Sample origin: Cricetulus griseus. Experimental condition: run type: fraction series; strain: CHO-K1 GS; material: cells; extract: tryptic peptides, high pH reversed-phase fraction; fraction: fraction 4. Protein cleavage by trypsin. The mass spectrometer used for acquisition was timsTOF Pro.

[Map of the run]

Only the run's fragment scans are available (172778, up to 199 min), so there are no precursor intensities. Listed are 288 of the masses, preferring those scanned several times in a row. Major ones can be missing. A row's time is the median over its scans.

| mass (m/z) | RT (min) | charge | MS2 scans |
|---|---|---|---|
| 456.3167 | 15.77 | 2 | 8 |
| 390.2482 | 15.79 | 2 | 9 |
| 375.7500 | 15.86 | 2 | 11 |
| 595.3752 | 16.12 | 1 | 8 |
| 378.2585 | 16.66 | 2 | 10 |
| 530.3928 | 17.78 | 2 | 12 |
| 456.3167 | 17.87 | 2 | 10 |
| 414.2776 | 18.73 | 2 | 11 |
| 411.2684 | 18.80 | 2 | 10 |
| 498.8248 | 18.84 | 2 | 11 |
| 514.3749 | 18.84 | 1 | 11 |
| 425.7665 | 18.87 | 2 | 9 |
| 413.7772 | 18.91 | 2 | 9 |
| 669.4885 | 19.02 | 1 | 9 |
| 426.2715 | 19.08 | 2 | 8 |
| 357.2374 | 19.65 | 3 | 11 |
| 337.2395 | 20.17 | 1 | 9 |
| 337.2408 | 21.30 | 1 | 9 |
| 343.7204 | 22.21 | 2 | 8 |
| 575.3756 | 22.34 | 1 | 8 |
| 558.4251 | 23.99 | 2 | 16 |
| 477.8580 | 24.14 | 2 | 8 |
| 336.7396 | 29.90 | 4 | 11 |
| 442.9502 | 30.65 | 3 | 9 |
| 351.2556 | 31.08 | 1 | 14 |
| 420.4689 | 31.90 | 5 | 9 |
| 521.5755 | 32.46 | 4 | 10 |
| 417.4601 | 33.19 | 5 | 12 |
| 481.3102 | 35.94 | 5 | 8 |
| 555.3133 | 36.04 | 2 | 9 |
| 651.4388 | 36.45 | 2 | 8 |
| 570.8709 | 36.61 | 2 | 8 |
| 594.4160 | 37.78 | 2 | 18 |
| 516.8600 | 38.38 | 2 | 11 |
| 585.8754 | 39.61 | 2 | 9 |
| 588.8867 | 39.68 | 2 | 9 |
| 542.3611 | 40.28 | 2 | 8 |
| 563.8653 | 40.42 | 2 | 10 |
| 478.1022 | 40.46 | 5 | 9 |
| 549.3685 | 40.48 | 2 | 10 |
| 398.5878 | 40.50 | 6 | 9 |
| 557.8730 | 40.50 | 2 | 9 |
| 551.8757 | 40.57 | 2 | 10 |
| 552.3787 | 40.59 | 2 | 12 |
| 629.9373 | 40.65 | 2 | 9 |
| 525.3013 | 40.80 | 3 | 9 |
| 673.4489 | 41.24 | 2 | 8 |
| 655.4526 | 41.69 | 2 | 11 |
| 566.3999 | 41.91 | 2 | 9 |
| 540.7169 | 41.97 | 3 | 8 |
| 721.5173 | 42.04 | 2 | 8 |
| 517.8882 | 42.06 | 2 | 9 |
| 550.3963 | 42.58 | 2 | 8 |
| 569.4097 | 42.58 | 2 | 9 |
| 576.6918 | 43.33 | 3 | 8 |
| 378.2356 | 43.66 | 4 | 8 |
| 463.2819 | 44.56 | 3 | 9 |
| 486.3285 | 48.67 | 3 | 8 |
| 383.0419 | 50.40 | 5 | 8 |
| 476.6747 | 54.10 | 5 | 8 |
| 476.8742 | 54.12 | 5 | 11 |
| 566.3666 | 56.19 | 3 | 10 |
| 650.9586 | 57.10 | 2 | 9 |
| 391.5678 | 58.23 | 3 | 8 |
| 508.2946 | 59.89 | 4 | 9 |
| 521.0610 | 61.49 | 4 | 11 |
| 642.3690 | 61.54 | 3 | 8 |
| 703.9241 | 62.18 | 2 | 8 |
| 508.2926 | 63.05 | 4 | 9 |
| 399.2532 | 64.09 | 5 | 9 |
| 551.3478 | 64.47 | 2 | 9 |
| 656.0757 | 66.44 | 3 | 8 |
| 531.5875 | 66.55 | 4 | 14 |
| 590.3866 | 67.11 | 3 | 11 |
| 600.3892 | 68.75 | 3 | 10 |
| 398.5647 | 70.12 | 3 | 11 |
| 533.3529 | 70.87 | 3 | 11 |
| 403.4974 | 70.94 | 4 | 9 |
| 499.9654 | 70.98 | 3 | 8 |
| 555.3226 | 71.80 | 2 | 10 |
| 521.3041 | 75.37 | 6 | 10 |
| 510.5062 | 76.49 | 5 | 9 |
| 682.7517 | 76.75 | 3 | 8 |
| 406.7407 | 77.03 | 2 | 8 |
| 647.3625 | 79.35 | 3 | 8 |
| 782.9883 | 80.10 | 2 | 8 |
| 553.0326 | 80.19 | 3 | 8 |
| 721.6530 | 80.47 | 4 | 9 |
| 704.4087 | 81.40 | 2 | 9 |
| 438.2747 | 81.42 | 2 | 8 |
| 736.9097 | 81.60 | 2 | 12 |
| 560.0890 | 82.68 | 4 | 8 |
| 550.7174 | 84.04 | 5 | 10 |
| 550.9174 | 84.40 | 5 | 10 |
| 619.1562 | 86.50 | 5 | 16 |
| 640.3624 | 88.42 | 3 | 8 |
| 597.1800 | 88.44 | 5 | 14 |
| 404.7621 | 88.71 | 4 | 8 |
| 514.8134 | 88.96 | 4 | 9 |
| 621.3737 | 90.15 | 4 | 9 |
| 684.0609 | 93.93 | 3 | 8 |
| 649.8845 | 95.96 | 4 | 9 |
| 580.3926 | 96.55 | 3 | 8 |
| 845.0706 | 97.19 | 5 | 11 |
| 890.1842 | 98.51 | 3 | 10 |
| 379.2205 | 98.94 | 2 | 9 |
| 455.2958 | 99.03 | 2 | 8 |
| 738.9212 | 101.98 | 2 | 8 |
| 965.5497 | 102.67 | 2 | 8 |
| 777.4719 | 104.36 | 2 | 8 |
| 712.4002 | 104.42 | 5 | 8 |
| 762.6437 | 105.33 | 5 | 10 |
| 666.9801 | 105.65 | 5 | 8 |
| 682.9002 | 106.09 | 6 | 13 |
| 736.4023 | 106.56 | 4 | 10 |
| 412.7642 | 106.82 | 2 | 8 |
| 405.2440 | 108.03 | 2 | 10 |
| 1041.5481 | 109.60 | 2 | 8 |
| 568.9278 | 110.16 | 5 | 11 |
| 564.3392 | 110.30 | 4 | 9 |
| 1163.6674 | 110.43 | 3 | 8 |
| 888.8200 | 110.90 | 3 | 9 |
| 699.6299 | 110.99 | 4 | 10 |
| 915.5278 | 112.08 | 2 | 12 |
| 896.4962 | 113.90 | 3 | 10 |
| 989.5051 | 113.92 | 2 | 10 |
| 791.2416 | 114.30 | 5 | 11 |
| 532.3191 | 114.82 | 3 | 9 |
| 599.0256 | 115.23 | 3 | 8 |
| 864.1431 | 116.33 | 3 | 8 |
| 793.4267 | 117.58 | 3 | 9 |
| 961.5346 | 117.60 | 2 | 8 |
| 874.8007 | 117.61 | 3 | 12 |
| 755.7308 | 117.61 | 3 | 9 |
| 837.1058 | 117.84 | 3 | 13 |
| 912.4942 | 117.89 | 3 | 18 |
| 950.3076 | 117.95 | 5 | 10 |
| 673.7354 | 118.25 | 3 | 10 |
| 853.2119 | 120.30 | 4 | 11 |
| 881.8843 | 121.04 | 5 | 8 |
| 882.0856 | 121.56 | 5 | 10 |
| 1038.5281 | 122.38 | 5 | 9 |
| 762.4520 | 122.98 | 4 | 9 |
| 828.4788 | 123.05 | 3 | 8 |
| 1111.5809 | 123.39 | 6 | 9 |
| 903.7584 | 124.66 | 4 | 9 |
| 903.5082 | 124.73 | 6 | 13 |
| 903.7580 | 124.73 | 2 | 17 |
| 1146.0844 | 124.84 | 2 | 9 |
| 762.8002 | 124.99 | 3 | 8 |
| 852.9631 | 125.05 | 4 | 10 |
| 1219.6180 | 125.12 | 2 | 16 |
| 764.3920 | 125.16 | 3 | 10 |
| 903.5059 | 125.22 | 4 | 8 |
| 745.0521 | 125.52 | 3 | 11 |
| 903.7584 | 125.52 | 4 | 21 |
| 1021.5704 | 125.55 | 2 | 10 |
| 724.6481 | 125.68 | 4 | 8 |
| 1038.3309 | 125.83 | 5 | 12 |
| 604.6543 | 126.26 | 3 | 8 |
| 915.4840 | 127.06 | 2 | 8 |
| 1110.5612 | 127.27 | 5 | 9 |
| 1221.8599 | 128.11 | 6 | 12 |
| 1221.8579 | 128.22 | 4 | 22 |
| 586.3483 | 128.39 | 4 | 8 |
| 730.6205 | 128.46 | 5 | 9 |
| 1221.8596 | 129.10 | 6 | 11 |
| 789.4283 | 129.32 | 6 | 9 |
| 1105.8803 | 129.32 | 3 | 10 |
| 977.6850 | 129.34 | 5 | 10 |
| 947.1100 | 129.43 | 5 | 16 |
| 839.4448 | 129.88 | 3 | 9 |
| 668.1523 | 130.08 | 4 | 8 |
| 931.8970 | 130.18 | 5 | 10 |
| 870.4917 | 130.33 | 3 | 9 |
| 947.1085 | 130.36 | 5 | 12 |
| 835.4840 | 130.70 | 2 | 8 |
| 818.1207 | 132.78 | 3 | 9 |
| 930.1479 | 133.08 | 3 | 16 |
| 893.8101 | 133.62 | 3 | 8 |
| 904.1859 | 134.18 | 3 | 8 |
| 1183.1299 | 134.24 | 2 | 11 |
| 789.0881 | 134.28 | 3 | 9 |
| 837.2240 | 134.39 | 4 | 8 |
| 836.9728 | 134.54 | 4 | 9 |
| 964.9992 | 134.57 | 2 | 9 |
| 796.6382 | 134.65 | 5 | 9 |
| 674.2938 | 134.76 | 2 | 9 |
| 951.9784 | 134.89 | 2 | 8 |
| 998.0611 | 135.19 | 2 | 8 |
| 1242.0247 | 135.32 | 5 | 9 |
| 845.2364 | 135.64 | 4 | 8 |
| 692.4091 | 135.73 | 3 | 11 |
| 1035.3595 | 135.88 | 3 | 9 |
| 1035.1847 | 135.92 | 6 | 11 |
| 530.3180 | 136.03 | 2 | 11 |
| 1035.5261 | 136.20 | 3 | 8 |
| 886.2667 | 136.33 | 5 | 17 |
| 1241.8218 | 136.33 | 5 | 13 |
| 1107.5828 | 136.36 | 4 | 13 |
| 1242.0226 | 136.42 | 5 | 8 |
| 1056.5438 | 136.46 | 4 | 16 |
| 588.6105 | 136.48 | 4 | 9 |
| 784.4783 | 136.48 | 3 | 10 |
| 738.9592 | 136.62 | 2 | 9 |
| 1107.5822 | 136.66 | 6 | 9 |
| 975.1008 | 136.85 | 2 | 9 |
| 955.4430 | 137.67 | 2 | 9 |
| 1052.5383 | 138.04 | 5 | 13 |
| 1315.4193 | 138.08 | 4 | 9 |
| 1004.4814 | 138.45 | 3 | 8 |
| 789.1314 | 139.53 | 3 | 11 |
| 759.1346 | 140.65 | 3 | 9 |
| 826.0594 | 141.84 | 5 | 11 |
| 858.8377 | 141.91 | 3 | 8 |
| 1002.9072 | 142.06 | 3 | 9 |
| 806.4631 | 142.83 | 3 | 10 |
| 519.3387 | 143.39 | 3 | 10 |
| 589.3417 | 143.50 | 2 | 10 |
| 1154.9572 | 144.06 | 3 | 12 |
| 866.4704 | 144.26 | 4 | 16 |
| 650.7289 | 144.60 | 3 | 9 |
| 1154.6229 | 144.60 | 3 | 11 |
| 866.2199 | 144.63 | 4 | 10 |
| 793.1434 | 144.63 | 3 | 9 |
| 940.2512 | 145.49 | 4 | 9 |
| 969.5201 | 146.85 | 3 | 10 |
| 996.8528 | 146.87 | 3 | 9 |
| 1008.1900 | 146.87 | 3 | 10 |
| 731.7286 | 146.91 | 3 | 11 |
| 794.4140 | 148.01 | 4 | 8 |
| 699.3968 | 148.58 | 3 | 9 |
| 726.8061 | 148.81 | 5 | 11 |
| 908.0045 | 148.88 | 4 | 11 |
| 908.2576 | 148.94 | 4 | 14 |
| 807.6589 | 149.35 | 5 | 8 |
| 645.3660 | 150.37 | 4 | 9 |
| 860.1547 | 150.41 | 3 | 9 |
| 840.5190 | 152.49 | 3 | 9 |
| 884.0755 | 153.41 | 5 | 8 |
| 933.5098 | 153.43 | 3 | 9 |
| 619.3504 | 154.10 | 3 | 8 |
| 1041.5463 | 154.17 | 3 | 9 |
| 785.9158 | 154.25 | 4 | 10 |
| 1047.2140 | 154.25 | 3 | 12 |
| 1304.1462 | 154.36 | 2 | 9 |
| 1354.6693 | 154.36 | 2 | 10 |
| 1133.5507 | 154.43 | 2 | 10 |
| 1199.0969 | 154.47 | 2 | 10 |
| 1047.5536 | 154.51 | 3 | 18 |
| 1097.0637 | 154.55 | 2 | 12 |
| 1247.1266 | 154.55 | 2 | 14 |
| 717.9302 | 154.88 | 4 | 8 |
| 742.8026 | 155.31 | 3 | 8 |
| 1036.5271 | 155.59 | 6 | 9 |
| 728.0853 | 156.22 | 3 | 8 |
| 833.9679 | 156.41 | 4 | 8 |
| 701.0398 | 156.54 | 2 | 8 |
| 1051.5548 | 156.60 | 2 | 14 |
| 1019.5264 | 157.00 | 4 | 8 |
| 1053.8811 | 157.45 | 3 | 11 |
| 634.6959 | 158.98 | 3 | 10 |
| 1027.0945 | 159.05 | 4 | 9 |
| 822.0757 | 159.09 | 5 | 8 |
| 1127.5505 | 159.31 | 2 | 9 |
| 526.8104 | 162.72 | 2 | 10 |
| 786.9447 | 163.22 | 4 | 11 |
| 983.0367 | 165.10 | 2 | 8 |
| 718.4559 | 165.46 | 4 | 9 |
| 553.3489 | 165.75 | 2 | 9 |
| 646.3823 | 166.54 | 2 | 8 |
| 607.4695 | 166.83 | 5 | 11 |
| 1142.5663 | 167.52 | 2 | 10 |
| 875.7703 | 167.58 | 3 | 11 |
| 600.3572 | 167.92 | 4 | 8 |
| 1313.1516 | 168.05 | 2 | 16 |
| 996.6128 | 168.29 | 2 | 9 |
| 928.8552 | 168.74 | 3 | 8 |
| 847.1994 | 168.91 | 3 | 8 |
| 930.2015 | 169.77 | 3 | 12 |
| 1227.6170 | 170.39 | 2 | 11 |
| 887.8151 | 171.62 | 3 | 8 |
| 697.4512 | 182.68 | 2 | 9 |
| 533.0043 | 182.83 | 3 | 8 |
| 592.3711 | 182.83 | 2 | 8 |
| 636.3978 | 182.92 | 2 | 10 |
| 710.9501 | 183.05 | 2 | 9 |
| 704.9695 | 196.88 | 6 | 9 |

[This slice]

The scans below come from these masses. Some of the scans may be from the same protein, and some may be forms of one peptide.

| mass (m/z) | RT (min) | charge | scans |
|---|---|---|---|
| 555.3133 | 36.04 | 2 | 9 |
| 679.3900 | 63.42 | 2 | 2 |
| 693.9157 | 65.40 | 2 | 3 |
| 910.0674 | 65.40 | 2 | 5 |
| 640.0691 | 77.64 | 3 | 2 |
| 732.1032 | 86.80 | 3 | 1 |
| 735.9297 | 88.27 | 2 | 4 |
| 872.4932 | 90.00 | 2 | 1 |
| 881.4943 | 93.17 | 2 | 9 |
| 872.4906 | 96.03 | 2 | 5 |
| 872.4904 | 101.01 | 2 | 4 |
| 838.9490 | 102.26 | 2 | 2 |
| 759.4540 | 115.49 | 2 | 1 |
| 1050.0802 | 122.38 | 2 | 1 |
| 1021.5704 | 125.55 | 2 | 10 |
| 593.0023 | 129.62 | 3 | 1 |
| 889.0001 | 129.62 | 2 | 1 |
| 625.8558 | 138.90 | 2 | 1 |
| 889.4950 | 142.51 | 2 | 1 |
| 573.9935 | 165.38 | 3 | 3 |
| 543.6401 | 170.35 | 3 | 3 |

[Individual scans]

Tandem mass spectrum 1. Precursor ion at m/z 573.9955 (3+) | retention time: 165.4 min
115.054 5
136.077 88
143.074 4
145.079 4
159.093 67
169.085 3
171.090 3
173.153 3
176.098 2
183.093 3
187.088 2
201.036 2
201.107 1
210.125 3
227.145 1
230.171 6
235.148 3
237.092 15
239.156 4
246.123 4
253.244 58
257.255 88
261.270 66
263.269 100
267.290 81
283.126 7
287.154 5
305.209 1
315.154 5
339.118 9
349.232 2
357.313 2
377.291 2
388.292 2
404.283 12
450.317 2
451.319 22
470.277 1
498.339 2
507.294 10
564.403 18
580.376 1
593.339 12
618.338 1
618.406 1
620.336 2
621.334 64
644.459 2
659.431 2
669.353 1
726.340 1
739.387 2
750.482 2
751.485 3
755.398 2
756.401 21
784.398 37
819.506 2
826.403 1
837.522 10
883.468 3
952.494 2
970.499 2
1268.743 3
Likeliest peptide: (tmtpro)-VCNYVSWIK(tmtpro) (high)
Marked peaks: 451.319 is y(1) +K(tmtpro); 564.403 is y(2) +I; 750.482 is y(3) +W; 837.522 is y(4) +S; 404.283 is b(1) +(tmtpro)-V; 507.294 is b(2) +C; 621.334 is b(3) +N; 784.398 is b(4) +Y; 883.468 is b(5) +V; 970.499 is b(6) +S; 819.506 is y(4)-H2O; 952.494 is b(6)-H2O; 593.339 is a(3); 756.401 is a(4); 136.077 is imm Y; 159.093 is imm W

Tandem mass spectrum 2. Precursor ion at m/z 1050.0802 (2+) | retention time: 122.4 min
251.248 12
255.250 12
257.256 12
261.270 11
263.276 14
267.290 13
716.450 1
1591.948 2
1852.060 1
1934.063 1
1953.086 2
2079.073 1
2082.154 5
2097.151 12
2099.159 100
Likeliest peptide: (tmtpro)-LQGIVSWGSGC(cam)AQK(tmtpro) (low)
Marked peaks: 716.450 is b(4); 2099.159 is precursor

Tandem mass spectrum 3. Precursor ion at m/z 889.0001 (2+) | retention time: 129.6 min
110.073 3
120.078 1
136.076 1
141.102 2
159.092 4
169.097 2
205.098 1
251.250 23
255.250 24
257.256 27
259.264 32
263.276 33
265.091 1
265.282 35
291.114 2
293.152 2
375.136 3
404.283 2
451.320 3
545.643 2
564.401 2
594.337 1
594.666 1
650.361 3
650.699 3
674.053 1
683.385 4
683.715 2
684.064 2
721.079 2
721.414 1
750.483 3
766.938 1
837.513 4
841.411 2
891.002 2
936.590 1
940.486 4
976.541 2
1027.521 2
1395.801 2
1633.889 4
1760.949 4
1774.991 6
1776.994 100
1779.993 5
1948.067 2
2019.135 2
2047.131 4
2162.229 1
Against scan 1, this peptide measures about 57.02 Da heavier. The peaks in common include scan 1's b(1), y(1), y(2), y(3) and y(4). Shifted by that mass: scan 1's b(4) to 841.411, b(5) to 940.486, b(6) to 1027.521.
Likeliest peptide: (tmtpro)-VC(cam)NYVSWIK(tmtpro) (fairly high)
Marked peaks: 451.320 is y(1) +K(tmtpro); 564.401 is y(2) +I; 750.483 is y(3) +W; 837.513 is y(4) +S; 936.590 is y(5) +V; 404.283 is b(1) +(tmtpro)-V; 841.411 is b(4) +C(cam)NY; 940.486 is b(5) +V; 1027.521 is b(6) +S; 650.361 is a(3); 1776.994 is precursor; 136.076 is imm Y; 159.092 is imm W

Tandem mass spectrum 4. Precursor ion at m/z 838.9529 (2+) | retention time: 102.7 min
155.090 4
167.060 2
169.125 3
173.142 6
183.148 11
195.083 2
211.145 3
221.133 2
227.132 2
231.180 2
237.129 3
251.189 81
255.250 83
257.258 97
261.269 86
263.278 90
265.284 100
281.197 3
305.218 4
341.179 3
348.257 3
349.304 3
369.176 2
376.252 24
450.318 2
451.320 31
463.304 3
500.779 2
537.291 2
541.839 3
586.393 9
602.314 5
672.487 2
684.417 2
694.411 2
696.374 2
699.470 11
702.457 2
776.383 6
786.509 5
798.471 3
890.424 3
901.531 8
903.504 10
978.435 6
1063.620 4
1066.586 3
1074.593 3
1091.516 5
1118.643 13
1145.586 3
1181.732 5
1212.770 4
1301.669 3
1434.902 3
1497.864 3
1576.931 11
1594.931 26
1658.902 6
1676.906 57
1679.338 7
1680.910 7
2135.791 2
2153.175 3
Likeliest peptide: (tmtpro)-APILSDSSC(triox)K(tmtpro) (low)
Marked peaks: 451.320 is y(1) +K(tmtpro); 602.314 is y(2) +C(triox); 776.383 is y(4) +SS; 978.435 is y(6) +SD; 1091.516 is y(7) +L; 1301.669 is y(9) +PI; 376.252 is b(1) +(tmtpro)-A; 586.393 is b(3) +PI; 699.470 is b(4) +L; 786.509 is b(5) +S; 901.531 is b(6) +D; 348.257 is a(1); 1676.906 is precursor

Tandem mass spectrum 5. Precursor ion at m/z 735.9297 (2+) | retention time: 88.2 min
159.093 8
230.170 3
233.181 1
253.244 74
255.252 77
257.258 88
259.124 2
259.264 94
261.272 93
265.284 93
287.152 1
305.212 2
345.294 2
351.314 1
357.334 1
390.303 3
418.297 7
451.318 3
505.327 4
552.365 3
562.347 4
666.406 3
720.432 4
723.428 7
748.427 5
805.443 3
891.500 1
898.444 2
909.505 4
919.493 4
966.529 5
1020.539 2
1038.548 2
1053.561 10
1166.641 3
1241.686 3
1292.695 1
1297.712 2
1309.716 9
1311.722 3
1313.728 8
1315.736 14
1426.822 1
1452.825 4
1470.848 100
Likeliest peptide: (tmtpro)-ISGWGNTK(tmtpro) (fairly high)
Marked peaks: 451.318 is y(1) +K(tmtpro); 552.365 is y(2) +T; 666.406 is y(3) +N; 723.428 is y(4) +G; 909.505 is y(5) +W; 966.529 is y(6) +G; 1053.561 is y(7) +S; 418.297 is b(1) +(tmtpro)-I; 505.327 is b(2) +S; 562.347 is b(3) +G; 748.427 is b(4) +W; 805.443 is b(5) +G; 919.493 is b(6) +N; 1020.539 is b(7) +T; 891.500 is y(5)-H2O; 390.303 is a(1); 720.432 is a(4); 1470.848 is precursor; 159.093 is imm W; 305.212 is cleaved tag

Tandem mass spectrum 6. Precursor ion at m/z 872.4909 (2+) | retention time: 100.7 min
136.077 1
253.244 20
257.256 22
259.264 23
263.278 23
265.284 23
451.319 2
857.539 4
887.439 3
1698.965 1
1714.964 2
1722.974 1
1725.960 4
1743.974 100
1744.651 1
Likeliest peptide: (tmtpro)-SSGTSYPD(-h2o)VLK(tmtpro) (very low)
Marked peaks: 451.319 is y(1) +K(tmtpro); 857.539 is y(5); 887.439 is b(6); 1743.974 is precursor; 136.077 is imm Y

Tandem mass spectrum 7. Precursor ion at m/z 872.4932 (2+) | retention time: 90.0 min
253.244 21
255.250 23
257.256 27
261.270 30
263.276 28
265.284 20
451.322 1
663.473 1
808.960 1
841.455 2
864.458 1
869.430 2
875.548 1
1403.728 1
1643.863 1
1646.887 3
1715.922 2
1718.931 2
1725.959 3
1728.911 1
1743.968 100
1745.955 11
Likeliest peptide: (tmtpro)-SSGT(-h2o)SYPDVLK(tmtpro) (very low); (tmtpro)-S(-h2o)SGTSYPDVLK(tmtpro) (very low); (tmtpro)-SS(-h2o)GTSYPDVLK(tmtpro) (very low); (tmtpro)-SSGTS(-h2o)YPDVLK(tmtpro) (very low)
Marked peaks under the best match: 451.322 is y(1) +K(tmtpro); 663.473 is y(3) +VL; 875.548 is y(5) +PD; 869.430 is b(6); 1743.968 is precursor

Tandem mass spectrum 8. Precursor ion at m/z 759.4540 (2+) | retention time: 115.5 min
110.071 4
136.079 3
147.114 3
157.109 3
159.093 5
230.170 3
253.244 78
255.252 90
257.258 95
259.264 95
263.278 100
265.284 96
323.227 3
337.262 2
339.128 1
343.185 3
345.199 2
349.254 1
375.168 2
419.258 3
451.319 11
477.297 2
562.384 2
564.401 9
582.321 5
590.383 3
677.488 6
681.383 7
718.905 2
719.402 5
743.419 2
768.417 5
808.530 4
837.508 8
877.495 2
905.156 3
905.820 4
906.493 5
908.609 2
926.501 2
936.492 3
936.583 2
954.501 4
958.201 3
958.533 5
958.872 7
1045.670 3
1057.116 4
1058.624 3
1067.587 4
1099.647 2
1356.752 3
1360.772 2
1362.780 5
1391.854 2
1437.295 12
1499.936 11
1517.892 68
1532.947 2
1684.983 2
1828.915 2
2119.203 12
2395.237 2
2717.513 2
Against scan 1, this peptide measures about 202.07 Da lighter. The peaks in common include that scan's y(1), y(2) and y(4). Shifted by that mass: scan 1's b(3) to 419.258 (b(1) here), b(4) to 582.321 (b(2) here), b(5) to 681.383 (b(3) here), b(6) to 768.417 (b(4) here).
Likeliest peptide: (tmtpro)-NYVSWIK(tmtpro) (fairly high)
Marked peaks: 451.319 is y(1) +K(tmtpro); 564.401 is y(2) +I; 837.508 is y(4) +SW; 936.583 is y(5) +V; 1099.647 is y(6) +Y; 419.258 is b(1) +(tmtpro)-N; 582.321 is b(2) +Y; 681.383 is b(3) +V; 768.417 is b(4) +S; 954.501 is b(5) +W; 1067.587 is b(6) +I; 936.492 is b(5)-H2O; 926.501 is a(5); 1517.892 is precursor; 159.093 is imm W

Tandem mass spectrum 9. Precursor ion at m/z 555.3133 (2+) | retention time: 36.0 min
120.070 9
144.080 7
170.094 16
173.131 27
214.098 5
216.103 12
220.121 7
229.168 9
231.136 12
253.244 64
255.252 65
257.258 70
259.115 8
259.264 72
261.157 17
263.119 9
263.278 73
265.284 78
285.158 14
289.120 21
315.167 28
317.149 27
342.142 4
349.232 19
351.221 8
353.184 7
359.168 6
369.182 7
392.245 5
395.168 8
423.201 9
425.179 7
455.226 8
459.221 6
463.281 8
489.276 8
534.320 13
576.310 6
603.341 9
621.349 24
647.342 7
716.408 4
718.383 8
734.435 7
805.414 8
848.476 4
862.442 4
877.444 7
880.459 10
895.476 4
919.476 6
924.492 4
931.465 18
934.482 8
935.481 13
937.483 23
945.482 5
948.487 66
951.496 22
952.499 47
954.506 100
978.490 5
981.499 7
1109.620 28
Likeliest peptide: (tmtpro)-SAASLNSR (fairly high)
Marked peaks: 489.276 is y(4); 576.310 is y(5) +S; 647.342 is y(6) +A; 718.383 is y(7) +A; 392.245 is b(1) +(tmtpro)-S; 463.281 is b(2) +A; 534.320 is b(3) +A; 621.349 is b(4) +S; 734.435 is b(5) +L; 848.476 is b(6) +N; 359.168 is y(3)-NH3; 315.167 is y(6)-H2O^2; 603.341 is b(4)-H2O; 1109.620 is precursor

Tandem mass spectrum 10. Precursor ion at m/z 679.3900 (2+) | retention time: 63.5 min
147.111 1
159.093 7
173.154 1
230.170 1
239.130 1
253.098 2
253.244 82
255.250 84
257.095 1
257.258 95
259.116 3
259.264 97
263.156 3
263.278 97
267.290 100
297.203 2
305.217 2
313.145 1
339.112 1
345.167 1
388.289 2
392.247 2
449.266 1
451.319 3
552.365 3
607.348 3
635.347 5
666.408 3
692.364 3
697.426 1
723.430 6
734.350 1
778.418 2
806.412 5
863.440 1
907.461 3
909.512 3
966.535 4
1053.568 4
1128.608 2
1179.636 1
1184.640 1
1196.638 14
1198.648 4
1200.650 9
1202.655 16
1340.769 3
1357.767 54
Relative to scan 5, the neutral mass is about 113.08 Da lighter. Shared peaks include that scan's y(1), y(2), y(3), y(4), y(5) and y(6). Moved by the same mass: that scan's b(2) to 392.247 (b(1) here), b(3) to 449.266 (b(2) here), b(4) to 635.347 (b(3) here), b(5) to 692.364 (b(4) here), b(6) to 806.412 (b(5) here).
Likeliest peptide: (tmtpro)-SGWGNTK(tmtpro) (fairly high)
Marked peaks: 451.319 is y(1) +K(tmtpro); 552.365 is y(2) +T; 666.408 is y(3) +N; 723.430 is y(4) +G; 909.512 is y(5) +W; 966.535 is y(6) +G; 392.247 is b(1) +(tmtpro)-S; 449.266 is b(2) +G; 635.347 is b(3) +W; 692.364 is b(4) +G; 806.412 is b(5) +N; 907.461 is b(6) +T; 607.348 is a(3); 778.418 is a(5); 1357.767 is precursor; 159.093 is imm W

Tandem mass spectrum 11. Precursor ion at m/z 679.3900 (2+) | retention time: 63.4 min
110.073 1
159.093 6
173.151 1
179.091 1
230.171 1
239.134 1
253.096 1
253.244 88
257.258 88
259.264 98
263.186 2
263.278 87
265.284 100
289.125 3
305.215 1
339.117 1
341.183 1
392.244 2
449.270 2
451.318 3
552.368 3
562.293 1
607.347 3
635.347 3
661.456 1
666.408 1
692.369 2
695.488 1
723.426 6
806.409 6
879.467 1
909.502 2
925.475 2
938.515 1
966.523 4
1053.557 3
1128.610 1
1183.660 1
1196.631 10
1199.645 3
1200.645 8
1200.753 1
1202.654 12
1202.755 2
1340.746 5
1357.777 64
Same precursor as scan 10 and at about the same time. Recurring here: that scan's b(4), b(5), y(1), y(2), y(3), y(4), y(5) and y(6).
Likeliest peptide: (tmtpro)-SGWGNTK(tmtpro) (fairly high)
Marked peaks: 451.318 is y(1) +K(tmtpro); 552.368 is y(2) +T; 666.408 is y(3) +N; 723.426 is y(4) +G; 909.502 is y(5) +W; 966.523 is y(6) +G; 392.244 is b(1) +(tmtpro)-S; 449.270 is b(2) +G; 635.347 is b(3) +W; 692.369 is b(4) +G; 806.409 is b(5) +N; 607.347 is a(3); 159.093 is imm W; 305.215 is cleaved tag

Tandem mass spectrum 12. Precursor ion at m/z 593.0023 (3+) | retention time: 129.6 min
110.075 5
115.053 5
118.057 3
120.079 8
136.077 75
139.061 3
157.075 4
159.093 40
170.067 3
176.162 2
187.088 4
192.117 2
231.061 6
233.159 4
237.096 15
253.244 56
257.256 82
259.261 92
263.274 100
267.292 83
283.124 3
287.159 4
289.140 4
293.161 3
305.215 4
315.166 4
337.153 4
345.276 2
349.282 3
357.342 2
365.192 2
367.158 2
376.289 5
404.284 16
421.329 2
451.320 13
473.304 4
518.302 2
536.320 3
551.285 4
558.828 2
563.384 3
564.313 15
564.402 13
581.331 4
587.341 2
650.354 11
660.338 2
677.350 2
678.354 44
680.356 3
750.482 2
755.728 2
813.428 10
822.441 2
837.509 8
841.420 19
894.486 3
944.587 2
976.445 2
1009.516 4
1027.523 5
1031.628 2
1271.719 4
The same neutral mass as scan 3, in a different charge state and at about the same time. Shared peaks include scan 3's b(1), b(4), b(6), y(1), y(2), y(3) and y(4).
Likeliest peptide: (tmtpro)-VC(cam)NYVSWIK(tmtpro) (high)
Marked peaks: 451.320 is y(1) +K(tmtpro); 564.402 is y(2) +I; 750.482 is y(3) +W; 837.509 is y(4) +S; 404.284 is b(1) +(tmtpro)-V; 564.313 is b(2) +C(cam); 678.354 is b(3) +N; 841.420 is b(4) +Y; 1027.523 is b(6) +VS; 660.338 is b(3)-H2O; 1009.516 is b(6)-H2O; 376.289 is a(1); 536.320 is a(2); 650.354 is a(3); 813.428 is a(4); 136.077 is imm Y; 159.093 is imm W; 305.215 is cleaved tag

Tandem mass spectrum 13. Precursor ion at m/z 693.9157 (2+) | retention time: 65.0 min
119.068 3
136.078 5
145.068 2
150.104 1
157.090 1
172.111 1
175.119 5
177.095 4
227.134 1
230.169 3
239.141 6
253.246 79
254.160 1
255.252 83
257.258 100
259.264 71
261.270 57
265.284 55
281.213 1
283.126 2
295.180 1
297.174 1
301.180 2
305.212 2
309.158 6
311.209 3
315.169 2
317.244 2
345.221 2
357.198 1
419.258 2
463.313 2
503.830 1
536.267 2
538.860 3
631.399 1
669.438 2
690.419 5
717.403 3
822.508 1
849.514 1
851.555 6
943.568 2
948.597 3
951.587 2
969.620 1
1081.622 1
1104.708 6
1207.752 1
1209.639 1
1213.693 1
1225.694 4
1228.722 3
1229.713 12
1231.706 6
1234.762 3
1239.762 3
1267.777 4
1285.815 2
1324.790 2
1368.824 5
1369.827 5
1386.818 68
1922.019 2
Likeliest peptide: (tmtpro)-NK(tmtpro)PGVYT (very low)
Marked peaks: 283.126 is y(2) +YT; 536.267 is y(5) +PGV; 419.258 is b(1) +(tmtpro)-N; 851.555 is b(2) +K(tmtpro); 948.597 is b(3) +P; 1104.708 is b(5) +GV; 1267.777 is b(6) +Y; 1239.762 is a(6); 1386.818 is precursor; 136.078 is imm Y; 305.212 is cleaved tag

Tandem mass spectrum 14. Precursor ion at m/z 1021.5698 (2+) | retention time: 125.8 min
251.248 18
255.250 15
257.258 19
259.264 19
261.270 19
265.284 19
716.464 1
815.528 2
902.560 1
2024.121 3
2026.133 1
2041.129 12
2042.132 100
Likeliest peptide: (tmtpro)-LQGIVSWGSGCAQK(tmtpro) (low)
Marked peaks: 716.464 is b(4); 815.528 is b(5) +V; 902.560 is b(6) +S; 2042.132 is precursor

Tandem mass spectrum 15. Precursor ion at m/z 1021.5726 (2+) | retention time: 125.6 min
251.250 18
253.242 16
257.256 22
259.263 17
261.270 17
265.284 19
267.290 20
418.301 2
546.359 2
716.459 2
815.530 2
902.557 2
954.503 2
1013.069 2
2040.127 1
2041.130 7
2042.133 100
Likeliest peptide: (tmtpro)-LQGIVSWGSGCAQK(tmtpro) (fairly high)
Marked peaks: 954.503 is y(7); 418.301 is b(1) +(tmtpro)-L; 546.359 is b(2) +Q; 716.459 is b(4) +GI; 815.530 is b(5) +V; 902.557 is b(6) +S; 1013.069 is precursor-NH3^2; 2042.133 is precursor

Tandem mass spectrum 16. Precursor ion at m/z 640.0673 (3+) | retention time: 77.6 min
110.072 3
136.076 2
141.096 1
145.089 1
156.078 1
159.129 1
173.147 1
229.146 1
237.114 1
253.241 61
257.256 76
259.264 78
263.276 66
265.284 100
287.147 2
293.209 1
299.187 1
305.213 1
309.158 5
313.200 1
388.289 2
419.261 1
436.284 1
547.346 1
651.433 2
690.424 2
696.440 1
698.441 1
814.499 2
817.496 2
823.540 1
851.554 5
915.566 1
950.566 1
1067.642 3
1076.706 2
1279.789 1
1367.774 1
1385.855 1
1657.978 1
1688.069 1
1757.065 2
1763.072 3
Likeliest peptide: (tmtpro)-NK(tmtpro)PGVYTK(tmtpro)V (medium)
Marked peaks: 651.433 is y(3) +TK(tmtpro)V; 814.499 is y(4) +Y; 1067.642 is y(7) +PGV; 419.261 is b(1) +(tmtpro)-N; 851.554 is b(2) +K(tmtpro); 136.076 is imm Y; 305.213 is cleaved tag

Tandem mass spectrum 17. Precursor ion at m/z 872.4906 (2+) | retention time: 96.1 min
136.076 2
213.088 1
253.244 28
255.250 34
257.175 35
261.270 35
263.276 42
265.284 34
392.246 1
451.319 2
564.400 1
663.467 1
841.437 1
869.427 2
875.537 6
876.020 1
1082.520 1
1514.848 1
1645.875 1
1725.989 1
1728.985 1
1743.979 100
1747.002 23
Likeliest peptide: (tmtpro)-SSGT(-h2o)SYPDVLK(tmtpro) (very low); (tmtpro)-SS(-h2o)GTSYPDVLK(tmtpro) (very low); (tmtpro)-SSGTS(-h2o)YPDVLK(tmtpro) (very low)
Marked peaks under the best match: 451.319 is y(1) +K(tmtpro); 564.400 is y(2) +L; 663.467 is y(3) +V; 875.537 is y(5) +PD; 392.246 is b(1) +(tmtpro)-S; 869.427 is b(6); 841.437 is a(6); 136.076 is imm Y

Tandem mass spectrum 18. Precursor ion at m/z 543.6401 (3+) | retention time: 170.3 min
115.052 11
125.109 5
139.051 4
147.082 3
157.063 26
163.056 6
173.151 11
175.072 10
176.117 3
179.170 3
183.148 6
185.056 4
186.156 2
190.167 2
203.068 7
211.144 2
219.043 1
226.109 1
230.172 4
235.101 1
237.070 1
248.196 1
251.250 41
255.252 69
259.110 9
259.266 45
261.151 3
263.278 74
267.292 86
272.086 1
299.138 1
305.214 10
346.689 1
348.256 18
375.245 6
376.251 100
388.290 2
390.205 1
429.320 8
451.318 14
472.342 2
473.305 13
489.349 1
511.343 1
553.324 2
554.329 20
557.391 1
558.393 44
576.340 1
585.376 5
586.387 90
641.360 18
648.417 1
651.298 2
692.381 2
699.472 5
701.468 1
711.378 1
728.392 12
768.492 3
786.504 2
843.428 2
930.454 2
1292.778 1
Likeliest peptide: (tmtpro)-APILSDSSCK(tmtpro) (high)
Marked peaks: 451.318 is y(1) +K(tmtpro); 554.329 is y(2) +C; 641.360 is y(3) +S; 728.392 is y(4) +S; 930.454 is y(6) +SD; 376.251 is b(1) +(tmtpro)-A; 473.305 is b(2) +P; 586.387 is b(3) +I; 699.472 is b(4) +L; 786.504 is b(5) +S; 768.492 is b(5)-H2O; 348.256 is a(1); 558.393 is a(3); 175.072 is int. SS; 183.148 is int. PI-CO; 185.056 is int. SD-H2O; 203.068 is int. SD; 211.144 is int. PI; 305.214 is cleaved tag

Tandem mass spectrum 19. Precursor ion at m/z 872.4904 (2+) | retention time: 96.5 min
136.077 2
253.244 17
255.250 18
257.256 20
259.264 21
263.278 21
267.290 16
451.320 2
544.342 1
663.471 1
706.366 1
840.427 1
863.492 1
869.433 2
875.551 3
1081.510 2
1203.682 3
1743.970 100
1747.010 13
Likeliest peptide: (tmtpro)-SSGT(-h2o)SYPDVLK(tmtpro) (very low); (tmtpro)-S(-h2o)SGTSYPDVLK(tmtpro) (very low); (tmtpro)-SS(-h2o)GTSYPDVLK(tmtpro) (very low); (tmtpro)-SSGTS(-h2o)YPDVLK(tmtpro) (very low)
Marked peaks under the best match: 451.320 is y(1) +K(tmtpro); 663.471 is y(3) +VL; 875.551 is y(5) +PD; 706.366 is b(5); 869.433 is b(6) +Y; 1081.510 is b(8) +PD; 863.492 is precursor-H2O^2; 1743.970 is precursor; 136.077 is imm Y

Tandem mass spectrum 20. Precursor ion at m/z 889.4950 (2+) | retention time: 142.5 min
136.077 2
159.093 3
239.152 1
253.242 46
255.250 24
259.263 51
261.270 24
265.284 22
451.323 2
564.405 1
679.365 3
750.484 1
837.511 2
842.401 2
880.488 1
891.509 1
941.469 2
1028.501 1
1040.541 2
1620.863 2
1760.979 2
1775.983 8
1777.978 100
Against scan 3, the neutral mass is about 0.99 Da heavier. Recurring here: scan 3's y(1), y(2), y(3) and y(4). Moved by the same mass: scan 3's b(4) to 842.401, b(5) to 941.469, b(6) to 1028.501.
Likeliest peptide: (tmtpro)-VC(cam)N(deam)YVSWIK(tmtpro) (medium)
Marked peaks: 451.323 is y(1) +K(tmtpro); 564.405 is y(2) +I; 750.484 is y(3) +W; 837.511 is y(4) +S; 842.401 is b(4); 941.469 is b(5) +V; 1028.501 is b(6) +S; 880.488 is precursor-H2O^2; 1777.978 is precursor; 136.077 is imm Y; 159.093 is imm W

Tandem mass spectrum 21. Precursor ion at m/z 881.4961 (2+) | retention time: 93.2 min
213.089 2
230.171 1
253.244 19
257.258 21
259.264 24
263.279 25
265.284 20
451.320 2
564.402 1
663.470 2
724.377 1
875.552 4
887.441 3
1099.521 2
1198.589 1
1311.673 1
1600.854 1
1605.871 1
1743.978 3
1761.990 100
Likeliest peptide: (tmtpro)-SSGTSYPDVLK(tmtpro) (fairly high)
Marked peaks: 451.320 is y(1) +K(tmtpro); 564.402 is y(2) +L; 663.470 is y(3) +V; 875.552 is y(5) +PD; 724.377 is b(5); 887.441 is b(6) +Y; 1099.521 is b(8) +PD; 1198.589 is b(9) +V; 1311.673 is b(10) +L; 1761.990 is precursor

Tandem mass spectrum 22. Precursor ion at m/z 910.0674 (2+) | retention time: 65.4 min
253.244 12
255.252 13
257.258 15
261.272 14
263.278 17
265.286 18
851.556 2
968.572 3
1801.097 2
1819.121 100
Likeliest peptide: (tmtpro)-NK(tmtpro)PGVYTK(tmtpro) (low)
Marked peaks: 968.572 is y(6); 851.556 is b(2) +(tmtpro)-NK(tmtpro); 1819.121 is precursor

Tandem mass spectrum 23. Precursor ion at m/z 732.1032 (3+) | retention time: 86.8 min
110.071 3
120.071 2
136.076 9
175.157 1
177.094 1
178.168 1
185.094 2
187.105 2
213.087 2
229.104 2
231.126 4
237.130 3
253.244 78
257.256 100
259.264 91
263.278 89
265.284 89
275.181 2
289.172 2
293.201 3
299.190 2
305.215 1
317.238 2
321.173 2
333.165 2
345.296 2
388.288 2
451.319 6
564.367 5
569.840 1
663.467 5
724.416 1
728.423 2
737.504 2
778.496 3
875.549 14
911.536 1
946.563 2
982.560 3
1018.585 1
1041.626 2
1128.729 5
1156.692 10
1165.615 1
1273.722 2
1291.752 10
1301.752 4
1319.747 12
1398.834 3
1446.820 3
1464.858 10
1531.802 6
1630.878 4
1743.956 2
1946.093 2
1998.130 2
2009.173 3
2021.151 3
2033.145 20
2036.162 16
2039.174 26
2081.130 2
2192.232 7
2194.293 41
Relative to scan 21, this peptide measures about 432.31 Da heavier. Recurring here: scan 21's y(1), y(3) and y(5). Shifted by that mass: scan 21's b(5) to 1156.692 (b(6) here), b(6) to 1319.747 (b(7) here), b(8) to 1531.802 (b(9) here), b(9) to 1630.878 (b(10) here), b(10) to 1743.956 (b(11) here).
Likeliest peptide: (tmtpro)-K(tmtpro)SSGTSYPDVLK(tmtpro) (medium)
Marked peaks: 451.319 is y(1) +K(tmtpro); 663.467 is y(3) +VL; 778.496 is y(4) +D; 875.549 is y(5) +P; 737.504 is b(1) +(tmtpro)-K(tmtpro); 1156.692 is b(6); 1319.747 is b(7) +Y; 1531.802 is b(9) +PD; 1630.878 is b(10) +V; 1743.956 is b(11) +L; 569.840 is b(6)-H2O^2; 1301.752 is b(7)-H2O; 136.076 is imm Y; 305.215 is cleaved tag

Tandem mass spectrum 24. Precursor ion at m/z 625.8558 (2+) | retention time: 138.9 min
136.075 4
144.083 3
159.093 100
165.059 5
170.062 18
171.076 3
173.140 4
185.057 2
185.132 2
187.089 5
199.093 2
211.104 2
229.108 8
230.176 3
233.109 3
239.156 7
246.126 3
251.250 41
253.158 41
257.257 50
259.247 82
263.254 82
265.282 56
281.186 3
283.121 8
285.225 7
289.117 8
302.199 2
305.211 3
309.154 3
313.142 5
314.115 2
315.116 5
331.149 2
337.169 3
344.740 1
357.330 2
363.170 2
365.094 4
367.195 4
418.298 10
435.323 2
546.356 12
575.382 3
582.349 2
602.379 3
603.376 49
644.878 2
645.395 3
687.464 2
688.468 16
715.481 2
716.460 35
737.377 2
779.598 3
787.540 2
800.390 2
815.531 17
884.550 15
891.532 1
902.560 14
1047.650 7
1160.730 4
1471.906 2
Compared with scan 15, the neutral mass is about 791.43 Da lighter. Shared peaks include scan 15's b(1), b(2), b(4), b(5) and b(6).
Likeliest peptide: (tmtpro)-LQGIVSWGS (fairly high)
Marked peaks: 418.298 is b(1) +(tmtpro)-L; 546.356 is b(2) +Q; 603.376 is b(3) +G; 716.460 is b(4) +I; 815.531 is b(5) +V; 902.560 is b(6) +S; 884.550 is b(6)-H2O; 575.382 is a(3); 688.468 is a(4); 159.093 is imm W; 305.211 is cleaved tag

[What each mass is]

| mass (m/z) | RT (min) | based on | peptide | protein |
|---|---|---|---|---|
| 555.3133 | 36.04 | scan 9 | (tmtpro)-SAASLNSR | PRSS1 of Bos taurus, a contaminant |
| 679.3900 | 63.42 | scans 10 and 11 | (tmtpro)-SGWGNTK(tmtpro) | PRSS1 of Bos taurus, a contaminant |
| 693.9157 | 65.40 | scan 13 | (tmtpro)-NK(tmtpro)PGVYT (only a guess) | PRSS1 of Bos taurus, a contaminant, if the peptide is right |
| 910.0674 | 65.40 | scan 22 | (tmtpro)-NK(tmtpro)PGVYTK(tmtpro) (uncertain) | PRSS1 of Bos taurus, a contaminant, if the peptide is right |
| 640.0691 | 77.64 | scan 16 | (tmtpro)-NK(tmtpro)PGVYTK(tmtpro)V (uncertain) | PRSS1 of Bos taurus, a contaminant, if the peptide is right |
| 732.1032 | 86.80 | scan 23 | (tmtpro)-K(tmtpro)SSGTSYPDVLK(tmtpro) (uncertain) | PRSS1 of Bos taurus, a contaminant, if the peptide is right |
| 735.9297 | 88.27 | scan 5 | (tmtpro)-ISGWGNTK(tmtpro) | PRSS1 of Bos taurus, a contaminant |
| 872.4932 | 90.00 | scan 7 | (tmtpro)-SSGT(-h2o)SYPDVLK(tmtpro) (only a guess) | PRSS1 of Bos taurus, a contaminant, if the peptide is right |
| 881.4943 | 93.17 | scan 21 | (tmtpro)-SSGTSYPDVLK(tmtpro) | PRSS1 of Bos taurus, a contaminant |
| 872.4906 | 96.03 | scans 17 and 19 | (tmtpro)-SSGT(-h2o)SYPDVLK(tmtpro) (only a guess) | PRSS1 of Bos taurus, a contaminant, if the peptide is right |
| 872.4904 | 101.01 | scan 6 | (tmtpro)-SSGTSYPD(-h2o)VLK(tmtpro) (only a guess) | PRSS1 of Bos taurus, a contaminant, if the peptide is right |
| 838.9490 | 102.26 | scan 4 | (tmtpro)-APILSDSSC(triox)K(tmtpro) (only a guess) | PRSS1 of Bos taurus, a contaminant, if the peptide is right |
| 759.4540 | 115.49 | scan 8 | (tmtpro)-NYVSWIK(tmtpro) | PRSS1 of Bos taurus, a contaminant |
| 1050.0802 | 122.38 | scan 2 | (tmtpro)-LQGIVSWGSGC(cam)AQK(tmtpro) (uncertain) | PRSS1 of Bos taurus, a contaminant, if the peptide is right |
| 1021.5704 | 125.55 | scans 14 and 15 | (tmtpro)-LQGIVSWGSGCAQK(tmtpro) | PRSS1 of Bos taurus, a contaminant |
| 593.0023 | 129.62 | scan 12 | (tmtpro)-VC(cam)NYVSWIK(tmtpro) | PRSS1 of Bos taurus, a contaminant |
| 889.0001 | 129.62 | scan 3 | (tmtpro)-VC(cam)NYVSWIK(tmtpro) | PRSS1 of Bos taurus, a contaminant |
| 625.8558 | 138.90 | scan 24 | (tmtpro)-LQGIVSWGS | PRSS1 of Bos taurus, a contaminant |
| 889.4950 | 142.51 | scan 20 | (tmtpro)-VC(cam)N(deam)YVSWIK(tmtpro) (uncertain) | PRSS1 of Bos taurus, a contaminant, if the peptide is right |
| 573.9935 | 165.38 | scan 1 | (tmtpro)-VCNYVSWIK(tmtpro) | PRSS1 of Bos taurus, a contaminant |
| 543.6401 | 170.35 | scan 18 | (tmtpro)-APILSDSSCK(tmtpro) | PRSS1 of Bos taurus, a contaminant |

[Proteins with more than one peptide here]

- Scans 1, 3, 5, 8, 9, 10, 11, 12, 15, 18, 21 and 24: 9 peptides of Serine protease 1 (PRSS1, P00760, Bos taurus), a common contaminant. These scans cover residues 115-122, 141-159, 163-172, 210-223 and 232-240 of its 246 residues. Scans 2, 4, 6, 7, 13, 14, 16, 17, 19, 20, 22 and 23 may belong here too.